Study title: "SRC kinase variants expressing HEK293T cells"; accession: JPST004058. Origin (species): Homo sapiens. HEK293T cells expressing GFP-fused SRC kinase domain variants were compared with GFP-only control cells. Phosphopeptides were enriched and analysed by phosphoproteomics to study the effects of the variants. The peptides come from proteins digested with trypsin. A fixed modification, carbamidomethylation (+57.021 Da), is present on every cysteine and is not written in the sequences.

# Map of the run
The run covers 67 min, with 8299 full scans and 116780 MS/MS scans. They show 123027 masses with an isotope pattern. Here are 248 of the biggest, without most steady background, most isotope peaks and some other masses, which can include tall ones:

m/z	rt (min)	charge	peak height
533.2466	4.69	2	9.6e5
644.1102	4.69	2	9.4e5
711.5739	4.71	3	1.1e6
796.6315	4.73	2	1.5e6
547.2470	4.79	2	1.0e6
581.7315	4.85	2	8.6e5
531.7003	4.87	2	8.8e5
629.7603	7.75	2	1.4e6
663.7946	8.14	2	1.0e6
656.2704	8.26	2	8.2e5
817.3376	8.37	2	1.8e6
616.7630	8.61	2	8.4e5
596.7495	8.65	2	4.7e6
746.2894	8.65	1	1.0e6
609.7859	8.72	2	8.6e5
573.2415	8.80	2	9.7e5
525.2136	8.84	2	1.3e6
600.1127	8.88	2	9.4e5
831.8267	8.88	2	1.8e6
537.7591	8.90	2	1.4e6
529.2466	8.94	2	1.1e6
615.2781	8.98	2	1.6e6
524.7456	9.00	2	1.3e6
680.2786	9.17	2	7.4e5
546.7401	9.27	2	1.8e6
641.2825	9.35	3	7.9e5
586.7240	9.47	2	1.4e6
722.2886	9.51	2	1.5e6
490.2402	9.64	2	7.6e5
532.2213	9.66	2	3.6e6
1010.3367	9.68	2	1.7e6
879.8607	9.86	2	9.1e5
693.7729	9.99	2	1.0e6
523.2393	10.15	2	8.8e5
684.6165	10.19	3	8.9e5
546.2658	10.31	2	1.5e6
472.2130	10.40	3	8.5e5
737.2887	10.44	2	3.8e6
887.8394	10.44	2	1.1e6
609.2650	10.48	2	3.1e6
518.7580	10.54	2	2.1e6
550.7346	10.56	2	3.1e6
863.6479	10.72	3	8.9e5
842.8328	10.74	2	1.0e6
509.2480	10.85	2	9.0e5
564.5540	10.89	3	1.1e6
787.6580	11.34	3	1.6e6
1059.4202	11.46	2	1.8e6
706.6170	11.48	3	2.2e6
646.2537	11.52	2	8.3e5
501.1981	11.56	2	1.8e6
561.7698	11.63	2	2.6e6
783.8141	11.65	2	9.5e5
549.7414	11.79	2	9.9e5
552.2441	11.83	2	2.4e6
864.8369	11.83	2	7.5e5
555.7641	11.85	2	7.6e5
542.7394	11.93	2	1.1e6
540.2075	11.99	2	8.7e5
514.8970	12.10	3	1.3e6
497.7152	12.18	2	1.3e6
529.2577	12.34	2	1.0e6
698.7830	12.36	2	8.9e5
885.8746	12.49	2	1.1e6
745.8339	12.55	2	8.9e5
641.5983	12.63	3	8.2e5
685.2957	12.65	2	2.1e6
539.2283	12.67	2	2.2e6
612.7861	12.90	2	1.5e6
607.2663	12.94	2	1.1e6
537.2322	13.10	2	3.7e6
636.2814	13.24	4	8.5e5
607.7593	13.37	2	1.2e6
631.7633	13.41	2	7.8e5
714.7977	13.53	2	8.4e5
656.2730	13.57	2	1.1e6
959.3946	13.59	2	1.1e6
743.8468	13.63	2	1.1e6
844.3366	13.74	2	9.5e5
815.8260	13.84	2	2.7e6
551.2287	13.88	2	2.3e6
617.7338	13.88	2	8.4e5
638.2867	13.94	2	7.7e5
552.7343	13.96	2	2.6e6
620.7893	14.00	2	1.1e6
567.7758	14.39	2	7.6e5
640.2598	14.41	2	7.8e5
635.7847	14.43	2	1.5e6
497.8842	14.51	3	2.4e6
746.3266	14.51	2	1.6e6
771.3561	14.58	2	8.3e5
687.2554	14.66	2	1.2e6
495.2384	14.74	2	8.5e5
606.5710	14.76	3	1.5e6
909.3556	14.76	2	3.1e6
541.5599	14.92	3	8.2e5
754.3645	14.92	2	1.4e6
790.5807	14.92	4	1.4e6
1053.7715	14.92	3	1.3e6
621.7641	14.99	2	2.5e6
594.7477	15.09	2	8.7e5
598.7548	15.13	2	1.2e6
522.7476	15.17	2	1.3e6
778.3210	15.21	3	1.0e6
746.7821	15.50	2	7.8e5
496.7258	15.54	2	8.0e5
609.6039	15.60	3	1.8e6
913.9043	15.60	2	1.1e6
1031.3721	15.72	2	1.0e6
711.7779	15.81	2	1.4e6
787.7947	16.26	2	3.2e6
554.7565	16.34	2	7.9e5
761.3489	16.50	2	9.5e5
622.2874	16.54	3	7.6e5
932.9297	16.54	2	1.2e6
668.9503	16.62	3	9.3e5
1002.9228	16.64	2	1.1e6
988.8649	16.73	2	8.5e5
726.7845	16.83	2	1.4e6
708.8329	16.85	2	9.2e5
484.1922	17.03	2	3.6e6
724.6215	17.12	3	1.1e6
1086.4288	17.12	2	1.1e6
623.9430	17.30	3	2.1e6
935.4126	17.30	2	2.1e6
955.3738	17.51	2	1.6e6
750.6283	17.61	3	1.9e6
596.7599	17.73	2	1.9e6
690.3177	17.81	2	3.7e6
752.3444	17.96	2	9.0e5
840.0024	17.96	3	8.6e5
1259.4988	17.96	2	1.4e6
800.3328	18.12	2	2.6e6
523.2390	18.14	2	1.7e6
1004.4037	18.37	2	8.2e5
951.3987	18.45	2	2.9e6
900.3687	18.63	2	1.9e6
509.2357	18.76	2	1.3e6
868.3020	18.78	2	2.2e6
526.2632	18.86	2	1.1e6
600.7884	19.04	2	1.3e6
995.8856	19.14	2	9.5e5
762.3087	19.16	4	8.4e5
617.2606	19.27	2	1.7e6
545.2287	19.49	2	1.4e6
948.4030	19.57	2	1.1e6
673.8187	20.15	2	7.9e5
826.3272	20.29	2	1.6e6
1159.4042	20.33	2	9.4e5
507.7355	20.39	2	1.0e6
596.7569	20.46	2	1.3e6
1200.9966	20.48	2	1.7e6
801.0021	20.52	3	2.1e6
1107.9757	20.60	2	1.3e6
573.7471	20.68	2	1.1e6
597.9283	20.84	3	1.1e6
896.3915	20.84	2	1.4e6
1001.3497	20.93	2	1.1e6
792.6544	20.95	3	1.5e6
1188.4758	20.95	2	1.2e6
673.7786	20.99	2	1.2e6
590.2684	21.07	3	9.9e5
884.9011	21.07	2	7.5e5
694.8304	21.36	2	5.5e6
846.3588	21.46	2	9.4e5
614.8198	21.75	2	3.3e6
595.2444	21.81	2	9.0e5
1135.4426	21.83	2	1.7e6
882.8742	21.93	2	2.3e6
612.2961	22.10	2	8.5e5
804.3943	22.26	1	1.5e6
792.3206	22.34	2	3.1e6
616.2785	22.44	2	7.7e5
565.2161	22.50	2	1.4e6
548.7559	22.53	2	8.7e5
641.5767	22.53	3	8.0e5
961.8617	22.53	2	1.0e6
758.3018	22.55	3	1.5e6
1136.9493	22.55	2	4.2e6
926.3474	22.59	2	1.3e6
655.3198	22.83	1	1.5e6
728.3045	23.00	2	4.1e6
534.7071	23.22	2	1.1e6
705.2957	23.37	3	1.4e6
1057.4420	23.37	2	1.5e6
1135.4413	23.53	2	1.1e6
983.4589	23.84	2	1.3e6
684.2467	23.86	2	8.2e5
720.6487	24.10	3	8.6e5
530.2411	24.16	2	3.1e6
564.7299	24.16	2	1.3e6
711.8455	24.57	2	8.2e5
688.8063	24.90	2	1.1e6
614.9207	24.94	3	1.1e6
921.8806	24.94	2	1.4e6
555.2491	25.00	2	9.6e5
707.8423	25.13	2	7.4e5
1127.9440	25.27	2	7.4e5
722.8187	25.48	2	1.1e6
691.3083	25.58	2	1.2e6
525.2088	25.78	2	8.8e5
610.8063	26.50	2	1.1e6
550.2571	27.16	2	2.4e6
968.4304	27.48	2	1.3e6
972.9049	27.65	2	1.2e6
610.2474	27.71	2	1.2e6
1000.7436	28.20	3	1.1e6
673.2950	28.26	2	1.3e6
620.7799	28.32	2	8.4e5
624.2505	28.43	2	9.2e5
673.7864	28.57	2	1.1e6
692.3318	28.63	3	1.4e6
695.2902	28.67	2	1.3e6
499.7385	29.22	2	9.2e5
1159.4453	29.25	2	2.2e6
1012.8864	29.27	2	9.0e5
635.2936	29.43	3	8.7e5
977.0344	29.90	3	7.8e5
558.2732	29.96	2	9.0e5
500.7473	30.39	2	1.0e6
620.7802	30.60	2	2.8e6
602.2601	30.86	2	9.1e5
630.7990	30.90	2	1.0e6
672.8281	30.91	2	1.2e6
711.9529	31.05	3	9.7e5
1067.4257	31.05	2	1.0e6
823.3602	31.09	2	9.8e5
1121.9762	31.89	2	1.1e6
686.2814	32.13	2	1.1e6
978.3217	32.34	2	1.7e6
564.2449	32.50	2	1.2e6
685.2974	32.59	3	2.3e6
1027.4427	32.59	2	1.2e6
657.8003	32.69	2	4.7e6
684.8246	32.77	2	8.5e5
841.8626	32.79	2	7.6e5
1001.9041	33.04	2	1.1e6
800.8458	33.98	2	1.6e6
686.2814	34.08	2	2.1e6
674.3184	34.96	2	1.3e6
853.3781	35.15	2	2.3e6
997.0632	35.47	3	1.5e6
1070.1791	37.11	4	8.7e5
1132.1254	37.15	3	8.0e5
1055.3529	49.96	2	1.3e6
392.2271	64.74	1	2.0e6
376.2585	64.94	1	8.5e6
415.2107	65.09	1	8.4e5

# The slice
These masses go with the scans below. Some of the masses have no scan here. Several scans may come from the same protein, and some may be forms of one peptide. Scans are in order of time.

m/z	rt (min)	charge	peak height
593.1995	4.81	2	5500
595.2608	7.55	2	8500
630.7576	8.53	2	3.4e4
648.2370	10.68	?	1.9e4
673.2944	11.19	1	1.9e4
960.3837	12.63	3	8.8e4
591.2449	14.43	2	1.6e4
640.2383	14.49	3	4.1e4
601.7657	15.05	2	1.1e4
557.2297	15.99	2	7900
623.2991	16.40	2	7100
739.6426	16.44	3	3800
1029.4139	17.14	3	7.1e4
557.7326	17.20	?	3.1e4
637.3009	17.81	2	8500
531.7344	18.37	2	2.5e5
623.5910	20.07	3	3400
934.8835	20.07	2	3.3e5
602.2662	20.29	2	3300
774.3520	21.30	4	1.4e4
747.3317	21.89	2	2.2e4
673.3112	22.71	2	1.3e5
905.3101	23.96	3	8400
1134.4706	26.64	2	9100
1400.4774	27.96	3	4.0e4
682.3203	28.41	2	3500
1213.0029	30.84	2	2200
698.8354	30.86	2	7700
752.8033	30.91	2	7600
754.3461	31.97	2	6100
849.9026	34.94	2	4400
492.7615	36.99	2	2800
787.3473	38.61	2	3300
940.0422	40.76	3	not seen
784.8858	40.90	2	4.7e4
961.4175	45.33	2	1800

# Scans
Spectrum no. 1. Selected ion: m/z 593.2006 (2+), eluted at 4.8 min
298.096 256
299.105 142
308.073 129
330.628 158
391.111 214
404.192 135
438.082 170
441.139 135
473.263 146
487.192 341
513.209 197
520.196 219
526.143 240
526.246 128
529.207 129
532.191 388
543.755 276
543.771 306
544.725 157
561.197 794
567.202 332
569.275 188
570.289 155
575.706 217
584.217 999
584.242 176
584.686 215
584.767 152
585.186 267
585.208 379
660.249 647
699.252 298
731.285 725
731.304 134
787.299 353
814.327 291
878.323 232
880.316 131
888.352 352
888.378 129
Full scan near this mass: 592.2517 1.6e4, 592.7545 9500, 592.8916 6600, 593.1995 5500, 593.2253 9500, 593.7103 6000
Peak assignments:
532.191	y3 +Y(+79.97)NR
660.249	y4 +Q
330.628	y4^2
731.285	y5 +A
878.323	y6 +M(+15.99)
308.073	b2 +CM(+15.99)
526.143	b4 +M(+15.99)A
814.327	y6-CH4SO
391.111	b3-CH4SO
561.197	precursor-CH4SO^2
584.686	precursor-NH3^2
585.186	precursor-NH3^2 M+1
Call: CM(+15.99)M(+15.99)AQY(+79.97)NR
Estimated confidence: 99%

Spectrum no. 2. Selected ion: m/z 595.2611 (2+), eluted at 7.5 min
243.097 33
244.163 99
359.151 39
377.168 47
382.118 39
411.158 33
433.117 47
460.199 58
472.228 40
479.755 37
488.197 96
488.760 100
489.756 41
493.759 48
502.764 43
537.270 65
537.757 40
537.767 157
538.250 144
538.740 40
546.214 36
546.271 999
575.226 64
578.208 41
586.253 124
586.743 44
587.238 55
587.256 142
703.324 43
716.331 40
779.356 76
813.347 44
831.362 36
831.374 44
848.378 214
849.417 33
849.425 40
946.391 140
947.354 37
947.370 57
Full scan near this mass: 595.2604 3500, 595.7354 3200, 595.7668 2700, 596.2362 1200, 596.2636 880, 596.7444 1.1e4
Peak assignments:
244.163	y2 +PK
411.158	y3 +S(+79.97)
831.362	y6 +EKY
946.391	y7 +D
537.757	y8^2 +K
359.151	b3 +DKD
488.197	b4 +E
779.356	b6 +KY
813.347	y6-H2O
488.760	y8-H3PO4^2
848.378	b7-H3PO4
460.199	a4
546.271	precursor-H3PO4^2
586.253	precursor-H2O^2
586.743	precursor-NH3^2
Call: DKDEKYS(+79.97)PK
Estimated confidence: 99%

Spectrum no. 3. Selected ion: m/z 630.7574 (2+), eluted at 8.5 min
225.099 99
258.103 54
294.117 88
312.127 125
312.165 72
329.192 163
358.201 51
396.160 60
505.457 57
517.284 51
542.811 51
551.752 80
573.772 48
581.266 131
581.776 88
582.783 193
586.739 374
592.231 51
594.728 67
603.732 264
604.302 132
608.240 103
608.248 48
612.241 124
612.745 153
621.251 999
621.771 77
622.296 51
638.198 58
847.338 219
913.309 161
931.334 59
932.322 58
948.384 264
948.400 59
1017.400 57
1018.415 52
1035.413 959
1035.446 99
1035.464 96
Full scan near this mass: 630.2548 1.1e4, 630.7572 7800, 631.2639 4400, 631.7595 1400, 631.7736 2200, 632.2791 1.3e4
Peak assignments:
329.192	y3 +PGR
604.302	y6 +SST
847.338	y7 +Y(+79.97)
948.384	y8 +T
1035.413	y9 +S
586.739	y10^2 +H
225.099	b2 +SH
312.127	b3 +S
931.334	b8
312.165	y3-NH3
1017.400	y9-H2O
294.117	b3-H2O
638.198	b5-H2O
913.309	b8-H2O
581.266	precursor-H3PO4^2
621.251	precursor-H2O^2
Call: SHSTY(+79.97)SSTPGR via the M+1 peak
Estimated confidence: 95%

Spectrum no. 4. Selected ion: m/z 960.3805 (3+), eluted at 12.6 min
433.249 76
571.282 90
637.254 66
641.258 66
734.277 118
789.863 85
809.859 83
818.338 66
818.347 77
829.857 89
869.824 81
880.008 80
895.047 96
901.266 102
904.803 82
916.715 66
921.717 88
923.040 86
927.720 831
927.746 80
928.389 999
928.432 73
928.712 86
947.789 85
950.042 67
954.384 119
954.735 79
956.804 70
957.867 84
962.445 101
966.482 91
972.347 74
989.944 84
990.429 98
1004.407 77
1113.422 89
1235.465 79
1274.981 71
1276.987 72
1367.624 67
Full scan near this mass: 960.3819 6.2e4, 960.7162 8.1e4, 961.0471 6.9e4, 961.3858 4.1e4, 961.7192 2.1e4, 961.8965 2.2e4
Peak assignments:
571.282	y10^2
989.944	y17^2
1274.981	y22^2
734.277	b7
901.266	b8 +S(+79.97)
956.804	b17^2
1367.624	y12-NH3
904.803	b16-NH3^2
927.720	precursor-H3PO4^3
954.384	precursor-H2O^3
Call: KSDGACDS(+79.97)PSS(+79.97)DKENSSQIAQDHQK
Estimated confidence: 15%
Competing matches: KSDGACDS(+79.97)PS(+79.97)SDKENSSQIAQDHQK 15%; KSDGACDS(+79.97)PSSDKENSS(+79.97)QIAQDHQK 10%; KSDGACDS(+79.97)PSSDKENS(+79.97)SQIAQDHQK 5%; none of these 55%
The doubt is over which residue is modified.

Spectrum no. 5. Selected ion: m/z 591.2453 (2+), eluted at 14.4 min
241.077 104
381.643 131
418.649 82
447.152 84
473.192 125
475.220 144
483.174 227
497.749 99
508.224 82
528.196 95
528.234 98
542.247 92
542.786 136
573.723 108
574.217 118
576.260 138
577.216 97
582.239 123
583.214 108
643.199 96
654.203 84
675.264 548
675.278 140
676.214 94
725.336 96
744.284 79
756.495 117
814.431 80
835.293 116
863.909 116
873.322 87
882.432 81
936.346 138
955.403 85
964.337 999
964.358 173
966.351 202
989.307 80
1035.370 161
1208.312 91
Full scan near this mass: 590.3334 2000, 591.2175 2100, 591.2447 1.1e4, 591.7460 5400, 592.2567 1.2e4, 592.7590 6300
Peak assignments:
528.196	b4
675.264	b5 +F
835.293	b6 +C
964.337	b7 +E
1035.370	b8 +A
936.346	a7
582.239	precursor-H2O^2
Call: Y(+79.97)RGAFCEAK
Estimated confidence: 99%

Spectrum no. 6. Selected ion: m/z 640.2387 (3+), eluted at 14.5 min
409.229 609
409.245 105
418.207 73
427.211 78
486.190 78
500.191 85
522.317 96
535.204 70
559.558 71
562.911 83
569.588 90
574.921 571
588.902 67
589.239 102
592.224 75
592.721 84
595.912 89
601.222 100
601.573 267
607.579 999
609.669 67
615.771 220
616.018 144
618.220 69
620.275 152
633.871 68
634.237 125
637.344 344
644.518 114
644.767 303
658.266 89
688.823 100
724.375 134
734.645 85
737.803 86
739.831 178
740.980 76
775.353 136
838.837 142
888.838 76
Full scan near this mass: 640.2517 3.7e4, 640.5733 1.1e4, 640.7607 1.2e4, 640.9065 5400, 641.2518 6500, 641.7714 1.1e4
Peak assignments:
409.229	y3 +PHR
522.317	y4 +L
637.344	y5 +D
724.375	y6 +S
427.211	y7^2 +E
592.224	y15^3
418.207	y7-H2O^2
737.803	y13-H3PO4^2
838.837	y15-H3PO4^2
607.579	precursor-H3PO4^3
634.237	precursor-H2O^3
Call: GSSDGRGS(+79.97)DS(+79.97)ESDLPHR
Estimated confidence: 50%
Competing matches: GSS(+79.97)DGRGS(+79.97)DSESDLPHR 15%; GSS(+79.97)DGRGSDS(+79.97)ESDLPHR 15%; none of these 20%
The doubt is over which residue is modified.

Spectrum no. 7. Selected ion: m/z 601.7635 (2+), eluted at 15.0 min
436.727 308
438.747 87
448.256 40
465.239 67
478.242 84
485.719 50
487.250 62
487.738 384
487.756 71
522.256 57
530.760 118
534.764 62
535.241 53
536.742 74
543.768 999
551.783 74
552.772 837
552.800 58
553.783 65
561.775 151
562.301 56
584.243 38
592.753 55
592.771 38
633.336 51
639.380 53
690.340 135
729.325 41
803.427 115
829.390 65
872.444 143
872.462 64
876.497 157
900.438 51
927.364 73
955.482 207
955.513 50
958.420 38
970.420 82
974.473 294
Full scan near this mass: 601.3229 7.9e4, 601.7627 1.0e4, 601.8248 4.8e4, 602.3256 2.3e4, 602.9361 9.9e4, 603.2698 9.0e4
Peak assignments:
690.340	y5
803.427	y6 +I
970.420	y7 +S(+79.97)
485.719	y7^2
927.364	b7
872.444	y7-H3PO4
436.727	y7-H3PO4^2
487.250	y8-H3PO4^2
829.390	b7-H3PO4
958.420	b8-H3PO4
552.772	precursor-H3PO4^2
592.753	precursor-H2O^2
Call: MTS(+79.97)IEREEK
Estimated confidence: 99%

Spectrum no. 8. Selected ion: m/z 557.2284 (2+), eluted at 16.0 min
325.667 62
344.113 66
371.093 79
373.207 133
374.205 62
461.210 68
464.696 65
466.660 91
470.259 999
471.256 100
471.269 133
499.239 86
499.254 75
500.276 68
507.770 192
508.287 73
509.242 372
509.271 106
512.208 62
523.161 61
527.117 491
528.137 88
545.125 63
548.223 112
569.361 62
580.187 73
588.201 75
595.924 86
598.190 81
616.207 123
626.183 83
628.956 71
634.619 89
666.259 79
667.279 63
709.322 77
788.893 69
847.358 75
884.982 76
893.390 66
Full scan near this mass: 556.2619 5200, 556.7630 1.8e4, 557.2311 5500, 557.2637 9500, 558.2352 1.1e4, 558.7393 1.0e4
Peak assignments:
373.207	y3 +PEK
470.259	y4 +P
545.125	b4
527.117	b4-H2O
626.183	b5-H2O
548.223	precursor-H2O^2
Call: EGDY(+79.97)VPPEK
Estimated confidence: 90%

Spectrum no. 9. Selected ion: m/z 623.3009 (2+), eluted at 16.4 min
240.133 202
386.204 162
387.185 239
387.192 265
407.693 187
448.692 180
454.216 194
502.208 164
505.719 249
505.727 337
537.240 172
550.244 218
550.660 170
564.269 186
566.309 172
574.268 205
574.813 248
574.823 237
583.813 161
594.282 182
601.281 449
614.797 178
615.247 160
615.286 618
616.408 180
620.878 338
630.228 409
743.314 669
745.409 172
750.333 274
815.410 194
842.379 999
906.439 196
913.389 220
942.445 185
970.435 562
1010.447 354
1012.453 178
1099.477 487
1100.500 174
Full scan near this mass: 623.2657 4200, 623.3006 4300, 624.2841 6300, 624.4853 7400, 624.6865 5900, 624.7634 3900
Peak assignments:
745.409	y6
630.228	b4
743.314	b5 +I
842.379	b6 +V
970.435	b7 +Q
1099.477	b8 +E
550.244	b8^2
386.204	y3-H2O
387.185	y3-NH3
942.445	a7
Call: TY(+79.97)REIVQEK
Estimated confidence: 99%

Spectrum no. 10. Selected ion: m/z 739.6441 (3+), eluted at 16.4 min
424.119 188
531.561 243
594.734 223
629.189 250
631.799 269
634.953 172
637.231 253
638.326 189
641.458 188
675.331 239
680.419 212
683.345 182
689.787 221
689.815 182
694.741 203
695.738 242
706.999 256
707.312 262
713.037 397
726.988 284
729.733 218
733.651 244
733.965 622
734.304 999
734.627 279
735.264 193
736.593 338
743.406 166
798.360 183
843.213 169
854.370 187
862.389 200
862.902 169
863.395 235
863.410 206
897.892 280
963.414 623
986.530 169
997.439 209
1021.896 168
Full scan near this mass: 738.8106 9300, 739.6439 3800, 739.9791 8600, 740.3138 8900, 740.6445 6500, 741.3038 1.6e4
Peak assignments:
743.406	y6
798.360	y12^2
862.389	y13^2 +Q
897.892	y14^2 +A
963.414	y15^2 +M
1021.896	b16^2
733.965	precursor-NH3^3
734.304	precursor-NH3^3 M+1
Call: CMMAQY(+79.97)NRHDSPEDVKR
Estimated confidence: 85%
Competing matches: CMMAQYNRHDS(+79.97)PEDVKR 5%
The doubt is over which residue is modified.

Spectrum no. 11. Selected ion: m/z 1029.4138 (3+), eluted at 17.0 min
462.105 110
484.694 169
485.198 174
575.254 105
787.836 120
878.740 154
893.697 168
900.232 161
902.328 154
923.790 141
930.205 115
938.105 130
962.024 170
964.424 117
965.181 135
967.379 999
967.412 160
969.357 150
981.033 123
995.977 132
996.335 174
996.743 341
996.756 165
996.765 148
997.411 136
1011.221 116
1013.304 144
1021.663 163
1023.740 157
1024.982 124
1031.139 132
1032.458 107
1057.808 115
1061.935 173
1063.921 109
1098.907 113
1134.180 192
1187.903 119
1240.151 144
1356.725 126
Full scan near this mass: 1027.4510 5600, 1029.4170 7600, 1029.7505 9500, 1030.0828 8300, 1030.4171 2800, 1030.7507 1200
Peak assignments: no ion series assigned
Call: unidentified

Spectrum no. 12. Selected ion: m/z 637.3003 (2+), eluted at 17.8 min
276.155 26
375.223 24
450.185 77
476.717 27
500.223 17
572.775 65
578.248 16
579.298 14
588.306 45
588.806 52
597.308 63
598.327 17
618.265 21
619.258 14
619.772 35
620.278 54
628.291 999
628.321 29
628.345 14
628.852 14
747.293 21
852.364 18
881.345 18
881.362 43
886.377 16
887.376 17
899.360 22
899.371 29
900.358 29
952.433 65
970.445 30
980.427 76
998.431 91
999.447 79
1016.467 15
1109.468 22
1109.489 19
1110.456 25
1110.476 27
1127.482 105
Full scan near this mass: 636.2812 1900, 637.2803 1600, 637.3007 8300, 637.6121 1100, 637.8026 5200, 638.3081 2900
Peak assignments:
276.155	y2 +EK
375.223	y3 +V
747.293	y5 +EY(+79.97)
1016.467	y7 +LR
572.775	y8^2 +Q
899.371	b6
450.185	b6^2
998.431	b7 +V
1127.482	b8 +E
886.377	y6-NH3
999.447	y7-NH3
500.223	y7-NH3^2
881.362	b6-H2O
980.427	b7-H2O
1109.468	b8-H2O
1110.456	b8-NH3
588.306	precursor-H3PO4^2
628.291	precursor-H2O^2
588.806	precursor-H3PO4^2 M+1
887.376	y6-NH3 M+1
1110.476	b8-H2O M+1
Call: EQLREY(+79.97)VEK
Estimated confidence: 90%

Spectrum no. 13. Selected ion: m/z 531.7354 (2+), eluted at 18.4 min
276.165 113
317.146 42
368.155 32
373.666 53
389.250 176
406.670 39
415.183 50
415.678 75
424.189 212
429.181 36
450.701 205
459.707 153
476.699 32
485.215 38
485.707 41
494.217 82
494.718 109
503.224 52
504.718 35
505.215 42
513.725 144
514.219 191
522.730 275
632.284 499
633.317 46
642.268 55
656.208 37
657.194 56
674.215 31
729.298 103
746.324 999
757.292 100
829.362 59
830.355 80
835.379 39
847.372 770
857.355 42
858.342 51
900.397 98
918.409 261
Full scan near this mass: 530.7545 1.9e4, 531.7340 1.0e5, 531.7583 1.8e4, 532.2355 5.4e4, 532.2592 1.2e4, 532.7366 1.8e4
Peak assignments:
276.165	y2 +TR
389.250	y3 +I
632.284	y4 +Y(+79.97)
746.324	y5 +N
373.666	y5^2
847.372	y6 +T
424.189	y6^2
918.409	y7 +A
459.707	y7^2
503.224	y8^2 +S
317.146	b4
674.215	b6 +NY(+79.97)
729.298	y5-NH3
829.362	y6-H2O
415.183	y6-H2O^2
415.678	y6-NH3^2
900.397	y7-H2O
450.701	y7-H2O^2
494.217	y8-H2O^2
656.208	b6-H2O
657.194	b6-NH3
522.730	precursor-H2O^2
Call: GSATNY(+79.97)ITR
Estimated confidence: 99%

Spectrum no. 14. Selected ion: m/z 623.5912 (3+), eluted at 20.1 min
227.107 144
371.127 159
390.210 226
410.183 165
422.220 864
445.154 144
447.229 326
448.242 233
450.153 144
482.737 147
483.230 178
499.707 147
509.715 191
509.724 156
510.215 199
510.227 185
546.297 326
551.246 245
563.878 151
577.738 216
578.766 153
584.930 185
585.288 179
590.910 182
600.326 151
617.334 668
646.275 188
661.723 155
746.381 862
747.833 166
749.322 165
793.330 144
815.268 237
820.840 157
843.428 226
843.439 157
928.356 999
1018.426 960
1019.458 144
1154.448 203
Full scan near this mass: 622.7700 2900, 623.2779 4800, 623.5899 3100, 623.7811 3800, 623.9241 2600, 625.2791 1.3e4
Peak assignments:
390.210	y3 +QSR
447.229	y4 +G
546.297	y5 +V
617.334	y6 +A
746.381	y7 +E
843.428	y8 +P
422.220	y8^2
578.766	y11-H3PO4^2
928.356	b9-H3PO4
1154.448	b11-H3PO4
445.154	int(AEDE)
Call: LAEDEGDS(+79.97)EPEAVGQSR
Estimated confidence: 90%

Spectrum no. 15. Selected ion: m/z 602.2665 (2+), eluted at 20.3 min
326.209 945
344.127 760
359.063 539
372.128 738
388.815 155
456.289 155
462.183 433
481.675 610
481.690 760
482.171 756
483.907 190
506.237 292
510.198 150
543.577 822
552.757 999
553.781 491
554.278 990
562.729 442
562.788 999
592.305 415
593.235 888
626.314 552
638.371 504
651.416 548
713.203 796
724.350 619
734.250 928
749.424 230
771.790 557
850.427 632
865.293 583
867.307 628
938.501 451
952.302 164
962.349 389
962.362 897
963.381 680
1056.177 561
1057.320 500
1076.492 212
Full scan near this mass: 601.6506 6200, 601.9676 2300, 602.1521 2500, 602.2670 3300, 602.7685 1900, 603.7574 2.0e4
Peak assignments:
734.250	y5
865.293	y6 +M
962.349	y7 +P
481.675	y7^2
Call: KLPMDY(+79.97)SNR
Estimated confidence: 90%

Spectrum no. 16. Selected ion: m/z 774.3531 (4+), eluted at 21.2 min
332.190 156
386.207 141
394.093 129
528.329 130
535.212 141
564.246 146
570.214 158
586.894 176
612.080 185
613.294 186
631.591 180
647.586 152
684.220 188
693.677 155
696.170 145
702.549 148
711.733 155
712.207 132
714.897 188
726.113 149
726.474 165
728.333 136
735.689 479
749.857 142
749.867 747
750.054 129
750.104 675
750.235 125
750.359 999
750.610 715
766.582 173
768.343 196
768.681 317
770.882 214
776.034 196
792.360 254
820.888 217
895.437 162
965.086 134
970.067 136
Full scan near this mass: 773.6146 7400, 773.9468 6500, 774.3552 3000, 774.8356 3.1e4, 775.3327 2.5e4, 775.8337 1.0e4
Peak assignments: no ion series assigned
Call: unidentified

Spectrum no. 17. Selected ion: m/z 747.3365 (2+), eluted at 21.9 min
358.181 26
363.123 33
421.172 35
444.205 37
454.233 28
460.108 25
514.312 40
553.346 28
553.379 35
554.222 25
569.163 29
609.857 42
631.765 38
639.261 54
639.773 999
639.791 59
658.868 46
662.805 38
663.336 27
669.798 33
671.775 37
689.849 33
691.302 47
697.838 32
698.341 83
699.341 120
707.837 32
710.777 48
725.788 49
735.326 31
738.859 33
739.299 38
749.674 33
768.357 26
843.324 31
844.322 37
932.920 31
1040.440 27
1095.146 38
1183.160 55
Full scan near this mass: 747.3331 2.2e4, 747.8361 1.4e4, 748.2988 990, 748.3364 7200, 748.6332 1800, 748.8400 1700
Peak assignments:
639.773	y10^2
698.341	precursor-H3PO4^2
Call: SKPPYTDY(+79.97)VSTR
Estimated confidence: 25%
Competing matches: SKPPY(+79.97)TDYVSTR 25%; SKPPYTDYVS(+79.97)TR 5%; none of these 45%
The doubt is over which residue is modified.

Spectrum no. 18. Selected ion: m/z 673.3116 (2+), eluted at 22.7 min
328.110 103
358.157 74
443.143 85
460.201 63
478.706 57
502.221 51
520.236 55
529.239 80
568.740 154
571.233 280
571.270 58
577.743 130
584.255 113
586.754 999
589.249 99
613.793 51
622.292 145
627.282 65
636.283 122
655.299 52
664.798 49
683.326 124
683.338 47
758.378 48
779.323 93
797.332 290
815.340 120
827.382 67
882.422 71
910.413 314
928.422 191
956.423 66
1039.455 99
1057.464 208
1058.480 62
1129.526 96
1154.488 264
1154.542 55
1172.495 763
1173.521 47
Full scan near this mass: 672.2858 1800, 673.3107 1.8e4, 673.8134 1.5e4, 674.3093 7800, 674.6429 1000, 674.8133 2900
Peak assignments:
882.422	y9
1057.464	b12
1039.455	b12-H2O
1154.488	b13-NH3
664.798	precursor-NH3^2
Call: YGVSGGGFSSASNR
Estimated confidence: 55%
Competing matches: none of these 45%

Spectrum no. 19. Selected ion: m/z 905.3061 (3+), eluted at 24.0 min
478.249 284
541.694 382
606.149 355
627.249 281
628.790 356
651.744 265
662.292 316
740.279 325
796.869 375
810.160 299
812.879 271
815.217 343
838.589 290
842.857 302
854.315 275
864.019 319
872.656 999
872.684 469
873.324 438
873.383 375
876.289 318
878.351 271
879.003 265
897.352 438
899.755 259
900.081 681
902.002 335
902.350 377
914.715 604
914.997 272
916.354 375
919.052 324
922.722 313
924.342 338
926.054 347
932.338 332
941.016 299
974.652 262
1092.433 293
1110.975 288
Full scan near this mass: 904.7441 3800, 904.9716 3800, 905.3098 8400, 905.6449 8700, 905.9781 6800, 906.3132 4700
Peak assignments: no ion series assigned
Call: not identified

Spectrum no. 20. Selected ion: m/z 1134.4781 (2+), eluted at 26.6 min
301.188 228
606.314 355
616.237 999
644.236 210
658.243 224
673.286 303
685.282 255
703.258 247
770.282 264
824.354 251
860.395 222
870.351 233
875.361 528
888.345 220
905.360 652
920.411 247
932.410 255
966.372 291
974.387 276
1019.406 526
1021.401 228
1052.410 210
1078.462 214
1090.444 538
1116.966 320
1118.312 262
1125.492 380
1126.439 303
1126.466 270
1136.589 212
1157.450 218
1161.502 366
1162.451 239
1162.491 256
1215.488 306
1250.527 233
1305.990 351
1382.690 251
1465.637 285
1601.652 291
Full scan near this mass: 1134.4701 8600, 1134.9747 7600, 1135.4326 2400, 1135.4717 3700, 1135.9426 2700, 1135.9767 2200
Peak assignments:
301.188	y3 +GPK
875.361	y7
1019.406	y9 +SG
1090.444	y10 +A
616.237	b5
703.258	b6 +S
905.360	b8 +TT
673.286	y13-H2O^2
888.345	b8-NH3
974.387	b9-H2O
Call: DWENASTTSSVASGTEY(+79.97)TGPK
Estimated confidence: 80%
Competing matches: DWENASTTSSVASGTEYT(+79.97)GPK 5%
The doubt is over which residue is modified.

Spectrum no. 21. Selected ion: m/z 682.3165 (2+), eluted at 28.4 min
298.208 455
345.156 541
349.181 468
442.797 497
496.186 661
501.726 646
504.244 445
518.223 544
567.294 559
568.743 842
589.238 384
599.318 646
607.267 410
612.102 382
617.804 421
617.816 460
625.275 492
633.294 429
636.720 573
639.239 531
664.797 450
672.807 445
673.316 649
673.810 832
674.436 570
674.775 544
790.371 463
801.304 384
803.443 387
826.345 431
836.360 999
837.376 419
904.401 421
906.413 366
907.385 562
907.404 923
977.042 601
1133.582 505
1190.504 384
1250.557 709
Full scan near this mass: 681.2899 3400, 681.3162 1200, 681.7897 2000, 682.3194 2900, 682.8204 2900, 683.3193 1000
Peak assignments:
836.360	y6
907.404	y7 +A
518.223	y8^2 +Q
1250.557	y10 +TN
599.318	b6
673.316	precursor-H2O^2
673.810	precursor-NH3^2
Call: ITNQAAVY(+79.97)FEK
Estimated confidence: 99%

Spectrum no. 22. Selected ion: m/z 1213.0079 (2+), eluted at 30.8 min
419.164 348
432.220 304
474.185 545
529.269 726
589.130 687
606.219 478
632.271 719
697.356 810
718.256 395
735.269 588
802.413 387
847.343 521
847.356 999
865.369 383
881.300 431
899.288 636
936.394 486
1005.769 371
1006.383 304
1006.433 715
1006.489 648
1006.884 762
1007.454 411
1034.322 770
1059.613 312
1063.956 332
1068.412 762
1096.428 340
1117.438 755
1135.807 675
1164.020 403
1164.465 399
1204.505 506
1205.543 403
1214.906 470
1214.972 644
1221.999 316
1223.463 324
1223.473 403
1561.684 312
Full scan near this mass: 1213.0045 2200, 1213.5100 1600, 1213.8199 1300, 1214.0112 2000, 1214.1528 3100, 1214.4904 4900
Peak assignments:
432.220	y4
529.269	y5 +P
697.356	y7 +PA
1006.433	y10 +AAS(+79.97)
474.185	b5
847.356	b8 +MEI
1223.463	b11 +CSE
847.343	y8-NH3
1164.020	precursor-H3PO4^2
1204.505	precursor-NH3^2
Call: SEGEAMEICSEPVAAS(+79.97)PAPAGER
Estimated confidence: 90%

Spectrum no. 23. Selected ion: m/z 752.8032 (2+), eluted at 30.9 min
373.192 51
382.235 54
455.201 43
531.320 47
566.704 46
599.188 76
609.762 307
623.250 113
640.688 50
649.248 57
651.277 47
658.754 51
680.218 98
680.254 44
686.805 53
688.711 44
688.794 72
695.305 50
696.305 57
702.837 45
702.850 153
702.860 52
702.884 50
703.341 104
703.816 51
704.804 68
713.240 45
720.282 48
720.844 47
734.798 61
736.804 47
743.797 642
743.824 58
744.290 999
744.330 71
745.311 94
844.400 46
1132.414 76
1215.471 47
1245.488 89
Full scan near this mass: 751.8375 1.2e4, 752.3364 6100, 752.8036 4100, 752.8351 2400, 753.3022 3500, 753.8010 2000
Peak assignments:
531.320	y4
1132.414	y7 +Y(+79.97)DY(+79.97)
566.704	y7^2
1245.488	y8 +L
623.250	y8^2
373.192	b3 +QML
680.254	y9-NH3^2
599.188	b4-NH3
713.240	b5-H2O
703.816	precursor-H3PO4^2
743.797	precursor-H2O^2
744.290	precursor-NH3^2
Call: QMLY(+79.97)DY(+79.97)VERK
Estimated confidence: 90%

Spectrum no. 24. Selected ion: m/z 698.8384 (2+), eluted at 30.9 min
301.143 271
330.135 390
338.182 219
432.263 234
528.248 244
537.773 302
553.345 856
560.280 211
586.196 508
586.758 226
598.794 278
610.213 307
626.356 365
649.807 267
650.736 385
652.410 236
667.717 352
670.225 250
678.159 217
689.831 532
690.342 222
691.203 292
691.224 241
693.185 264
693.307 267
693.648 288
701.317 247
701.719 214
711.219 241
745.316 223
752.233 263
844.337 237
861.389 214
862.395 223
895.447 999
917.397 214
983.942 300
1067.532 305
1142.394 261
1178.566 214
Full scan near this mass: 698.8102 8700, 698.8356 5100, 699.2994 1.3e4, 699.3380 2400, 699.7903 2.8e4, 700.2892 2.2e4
Peak assignments:
553.345	y5
652.410	y6 +V
895.447	y7 +Y(+79.97)
1067.532	y9 +TA
330.135	b3 +SNQ
844.337	b7
1178.566	y10-NH3
689.831	precursor-H2O^2
Call: SNQTAY(+79.97)VPAPLR
Estimated confidence: 90%

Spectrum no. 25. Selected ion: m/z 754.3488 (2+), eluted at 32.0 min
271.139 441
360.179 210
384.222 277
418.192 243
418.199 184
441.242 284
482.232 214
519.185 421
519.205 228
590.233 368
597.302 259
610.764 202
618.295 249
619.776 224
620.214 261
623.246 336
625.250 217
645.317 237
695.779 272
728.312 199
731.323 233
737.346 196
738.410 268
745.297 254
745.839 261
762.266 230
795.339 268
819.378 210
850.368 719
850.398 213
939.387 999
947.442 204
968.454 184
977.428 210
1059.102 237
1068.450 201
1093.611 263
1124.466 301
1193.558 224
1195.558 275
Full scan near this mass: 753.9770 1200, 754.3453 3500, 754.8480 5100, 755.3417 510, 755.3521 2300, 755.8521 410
Peak assignments:
519.185	y3 +Y(+79.97)EK
795.339	y5 +YI
939.387	y7 +GS
1124.466	y10 +GGA
271.139	b3 +GVN
384.222	b4 +I
441.242	b5 +G
610.764	y11-NH3^2
745.839	precursor-NH3^2
Call: GVNIGGAGSYIY(+79.97)EK
Estimated confidence: 65%
Competing matches: none of these 35%

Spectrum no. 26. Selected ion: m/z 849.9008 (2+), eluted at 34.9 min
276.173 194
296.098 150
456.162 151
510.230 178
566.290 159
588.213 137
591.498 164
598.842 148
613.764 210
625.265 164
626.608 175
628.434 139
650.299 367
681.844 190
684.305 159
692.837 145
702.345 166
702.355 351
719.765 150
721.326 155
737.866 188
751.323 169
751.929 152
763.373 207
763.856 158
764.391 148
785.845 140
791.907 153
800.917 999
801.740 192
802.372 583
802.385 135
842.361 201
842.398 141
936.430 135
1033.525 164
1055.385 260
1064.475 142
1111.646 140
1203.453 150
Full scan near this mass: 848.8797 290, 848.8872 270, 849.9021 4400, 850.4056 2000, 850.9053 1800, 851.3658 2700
Peak assignments:
650.299	y6
763.373	y7 +L
702.355	y13^2
785.845	y14^2 +S(+79.97)
296.098	b2 +KS(+79.97)
936.430	b8
800.917	precursor-H3PO4^2
Call: KS(+79.97)PPTTMLLPAS(+79.97)PAK
Estimated confidence: 85%
Competing matches: none of these 15%

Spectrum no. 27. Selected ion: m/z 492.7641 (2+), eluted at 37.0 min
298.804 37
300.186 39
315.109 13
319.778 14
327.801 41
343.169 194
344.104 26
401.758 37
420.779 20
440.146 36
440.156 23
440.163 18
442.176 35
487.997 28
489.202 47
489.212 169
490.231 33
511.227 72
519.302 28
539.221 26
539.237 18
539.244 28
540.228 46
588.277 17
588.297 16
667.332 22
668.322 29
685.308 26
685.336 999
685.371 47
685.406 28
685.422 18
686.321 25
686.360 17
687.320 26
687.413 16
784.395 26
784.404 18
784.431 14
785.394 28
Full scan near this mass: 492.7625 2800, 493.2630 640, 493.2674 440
Peak assignments:
489.212	y3 +Y(+79.97)VK
588.277	y4 +V
685.336	y5 +P
343.169	y5^2
784.404	y6 +V
300.186	b3 +SLV
440.156	int(PVY(+79.97))
442.176	int(VY(+79.97)V)
Call: SLVPVY(+79.97)VK
Estimated confidence: 95%

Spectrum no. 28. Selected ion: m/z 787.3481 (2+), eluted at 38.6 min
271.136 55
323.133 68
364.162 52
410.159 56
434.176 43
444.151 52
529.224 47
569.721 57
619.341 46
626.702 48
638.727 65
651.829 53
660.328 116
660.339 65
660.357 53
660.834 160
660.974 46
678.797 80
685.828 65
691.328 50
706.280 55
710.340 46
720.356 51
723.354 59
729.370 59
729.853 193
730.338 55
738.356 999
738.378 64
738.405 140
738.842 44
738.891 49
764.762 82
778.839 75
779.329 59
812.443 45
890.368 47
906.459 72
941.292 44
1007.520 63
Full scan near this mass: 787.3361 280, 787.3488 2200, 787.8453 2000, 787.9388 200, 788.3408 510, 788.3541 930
Peak assignments:
619.341	y5
906.459	y8 +DTA
1007.520	y9 +T
660.328	y12^2 +PQS
738.356	precursor-H3PO4^2
778.839	precursor-NH3^2
529.224	int(PQSTD)
660.834	y12^2 M+1
Call: SS(+79.97)PQSTDTAMDLLK
Estimated confidence: 60%
Competing matches: S(+79.97)SPQSTDTAMDLLK 25%; none of these 15%
The doubt is over which residue is modified.

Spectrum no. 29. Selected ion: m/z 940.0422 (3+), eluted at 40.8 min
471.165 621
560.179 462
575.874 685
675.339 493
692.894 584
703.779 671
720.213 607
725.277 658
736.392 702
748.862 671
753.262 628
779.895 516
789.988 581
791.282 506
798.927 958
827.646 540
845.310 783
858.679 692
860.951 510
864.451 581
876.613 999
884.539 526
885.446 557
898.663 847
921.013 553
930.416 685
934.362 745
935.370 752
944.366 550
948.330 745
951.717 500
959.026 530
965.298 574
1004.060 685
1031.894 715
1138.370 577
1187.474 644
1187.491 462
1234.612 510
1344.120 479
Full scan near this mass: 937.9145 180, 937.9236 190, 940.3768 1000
Peak assignments:
864.451	y7
779.895	y13^2
1187.474	y18^2
858.679	y20^3 +AE
560.179	b5
934.362	precursor-NH3^3
Call: DEAEDY(+79.97)Y(+79.97)DVITHPMDFQTVQNK
Estimated confidence: 55%
Competing matches: none of these 45%

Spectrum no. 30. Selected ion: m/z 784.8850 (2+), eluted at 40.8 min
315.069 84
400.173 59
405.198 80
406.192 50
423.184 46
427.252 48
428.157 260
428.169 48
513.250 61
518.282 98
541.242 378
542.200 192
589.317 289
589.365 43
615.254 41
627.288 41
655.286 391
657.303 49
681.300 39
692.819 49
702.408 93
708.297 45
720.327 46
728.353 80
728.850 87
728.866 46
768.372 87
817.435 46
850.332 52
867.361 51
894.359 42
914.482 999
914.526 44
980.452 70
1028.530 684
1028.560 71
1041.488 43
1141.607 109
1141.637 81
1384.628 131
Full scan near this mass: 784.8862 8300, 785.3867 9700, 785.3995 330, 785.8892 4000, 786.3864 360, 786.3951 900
Peak assignments:
405.198	y3 +EEK
518.282	y4 +L
589.317	y5 +A
702.408	y6 +L
817.435	y7 +D
914.482	y8 +P
1028.530	y9 +N
1141.607	y10 +I
1384.628	y11 +Y(+79.97)
692.819	y11^2
728.353	y12^2 +A
428.157	b3 +LAY(+79.97)
541.242	b4 +I
655.286	b5 +N
867.361	b7 +PD
980.452	b8 +L
850.332	b7-NH3
513.250	a4
627.288	a5
427.252	int(LALE)
542.200	int(AY(+79.97)IN)
728.850	y12^2 M+1
Call: LAY(+79.97)INPDLALEEK
Estimated confidence: 99%

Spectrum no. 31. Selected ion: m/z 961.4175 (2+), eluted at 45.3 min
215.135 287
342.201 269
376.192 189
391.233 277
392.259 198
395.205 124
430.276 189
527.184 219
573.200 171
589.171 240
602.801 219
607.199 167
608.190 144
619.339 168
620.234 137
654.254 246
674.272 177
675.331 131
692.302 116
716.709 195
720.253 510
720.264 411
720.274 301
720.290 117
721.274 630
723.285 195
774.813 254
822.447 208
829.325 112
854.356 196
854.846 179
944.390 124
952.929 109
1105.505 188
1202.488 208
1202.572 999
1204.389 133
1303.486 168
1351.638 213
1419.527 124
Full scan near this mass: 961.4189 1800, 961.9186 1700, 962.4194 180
Peak assignments:
391.233	y3 +PFK
619.339	y5 +DL
1105.505	y10
1202.572	y11 +P
675.331	y12^2 +F
854.356	y14^2 +Y(+79.97)D
215.135	b2 +TL
573.200	b4 +Y(+79.97)D
720.264	b5 +F
1303.486	b11
Call: TLY(+79.97)DFPGNDAEDLPFK
Estimated confidence: 90%

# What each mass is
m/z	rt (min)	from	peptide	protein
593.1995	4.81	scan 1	CM(+15.99)M(+15.99)AQY(+79.97)NR	STIP1
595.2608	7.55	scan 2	DKDEKYS(+79.97)PK	ARID4B
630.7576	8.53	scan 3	SHSTY(+79.97)SSTPGR via the M+1 peak	BPTF
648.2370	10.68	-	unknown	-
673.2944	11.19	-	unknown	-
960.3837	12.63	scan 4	KSDGACDS(+79.97)PSS(+79.97)DKENSSQIAQDHQK (only a guess)	BAZ1B, if the peptide is right
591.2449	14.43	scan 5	Y(+79.97)RGAFCEAK	ARID4B (or a close relative)
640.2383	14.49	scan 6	GSSDGRGS(+79.97)DS(+79.97)ESDLPHR (uncertain)	LIMCH1, if the peptide is right
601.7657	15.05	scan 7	MTS(+79.97)IEREEK	BPTF
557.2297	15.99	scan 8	EGDY(+79.97)VPPEK	PES1
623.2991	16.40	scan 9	TY(+79.97)REIVQEK	LIMCH1
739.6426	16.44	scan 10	CMMAQY(+79.97)NRHDSPEDVKR (site uncertain)	STIP1
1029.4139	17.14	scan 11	unknown	-
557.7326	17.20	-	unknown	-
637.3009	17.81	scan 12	EQLREY(+79.97)VEK	SYMPK
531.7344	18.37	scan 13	GSATNY(+79.97)ITR	PES1
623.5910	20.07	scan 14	LAEDEGDS(+79.97)EPEAVGQSR	BAZ1B
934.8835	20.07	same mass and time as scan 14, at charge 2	LAEDEGDS(+79.97)EPEAVGQSR	BAZ1B
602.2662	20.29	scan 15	KLPMDY(+79.97)SNR	ADNP2
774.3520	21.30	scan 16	unknown	-
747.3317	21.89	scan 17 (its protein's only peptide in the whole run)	SKPPYTDY(+79.97)VSTR (only a guess)	CILK1, if the peptide is right (rests on one peptide)
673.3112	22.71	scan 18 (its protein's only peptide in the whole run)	YGVSGGGFSSASNR (uncertain)	KRT3 (or a close relative), if the peptide is right (rests on one peptide)
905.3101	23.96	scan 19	unknown	-
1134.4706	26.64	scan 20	DWENASTTSSVASGTEY(+79.97)TGPK (site uncertain)	CAMSAP2
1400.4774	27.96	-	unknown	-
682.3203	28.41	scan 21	ITNQAAVY(+79.97)FEK	STIP1
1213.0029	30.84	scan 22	SEGEAMEICSEPVAAS(+79.97)PAPAGER	ZNF511
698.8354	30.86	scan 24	SNQTAY(+79.97)VPAPLR	LIMCH1
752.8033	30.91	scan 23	QMLY(+79.97)DY(+79.97)VERK	POLD3
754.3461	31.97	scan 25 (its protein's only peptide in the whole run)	GVNIGGAGSYIY(+79.97)EK (uncertain)	CRIP2, if the peptide is right (rests on one peptide)
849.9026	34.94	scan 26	KS(+79.97)PPTTMLLPAS(+79.97)PAK	HMGXB4
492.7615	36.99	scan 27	SLVPVY(+79.97)VK	ADNP2
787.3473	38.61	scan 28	SS(+79.97)PQSTDTAMDLLK (site uncertain)	HMGXB4
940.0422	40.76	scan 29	DEAEDY(+79.97)Y(+79.97)DVITHPMDFQTVQNK (uncertain)	BAZ1B, if the peptide is right
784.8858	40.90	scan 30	LAY(+79.97)INPDLALEEK	STIP1
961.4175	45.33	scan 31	TLY(+79.97)DFPGNDAEDLPFK	CRKL

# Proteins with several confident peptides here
- Scans 1, 10, 21 and 30: 4 peptides of Stress-induced-phosphoprotein 1 (STIP1, P31948). These scans cover residues 262-272, 352-364 and 471-487 of its 543 residues.
- Scans 2 and 5: 2 peptides of AT-rich interactive domain-containing protein 4B (ARID4B, Q4LE39). These scans cover residues 20-28 and 650-658 of its 1312 residues. 1 of the peptides could also come from a close relative.
- Scans 3 and 7: 2 peptides of Nucleosome-remodeling factor subunit BPTF (BPTF, Q12830). These scans cover residues 196-206 and 978-986 of its 3046 residues.
- Scans 8 and 13: 2 peptides of Pescadillo homolog (PES1, O00541). These scans cover residues 12-20 and 431-439 of its 588 residues.
- Scans 9 and 24: 2 peptides of LIM and calponin homology domains-containing protein 1 (LIMCH1, Q9UPQ0). These scans cover residues 274-285 and 411-419 of its 1083 residues. Scan 6 may belong here too.
- Scans 15 and 27: 2 peptides of Activity-dependent neuroprotector homeobox protein 2 (ADNP2, Q6IQ32). These scans cover residues 798-806 and 851-858 of its 1131 residues.
- Scans 26 and 28: 2 peptides of HMG domain-containing protein 4 (HMGXB4, Q9UGU5). These scans cover residues 101-114 and 501-515 of its 601 residues.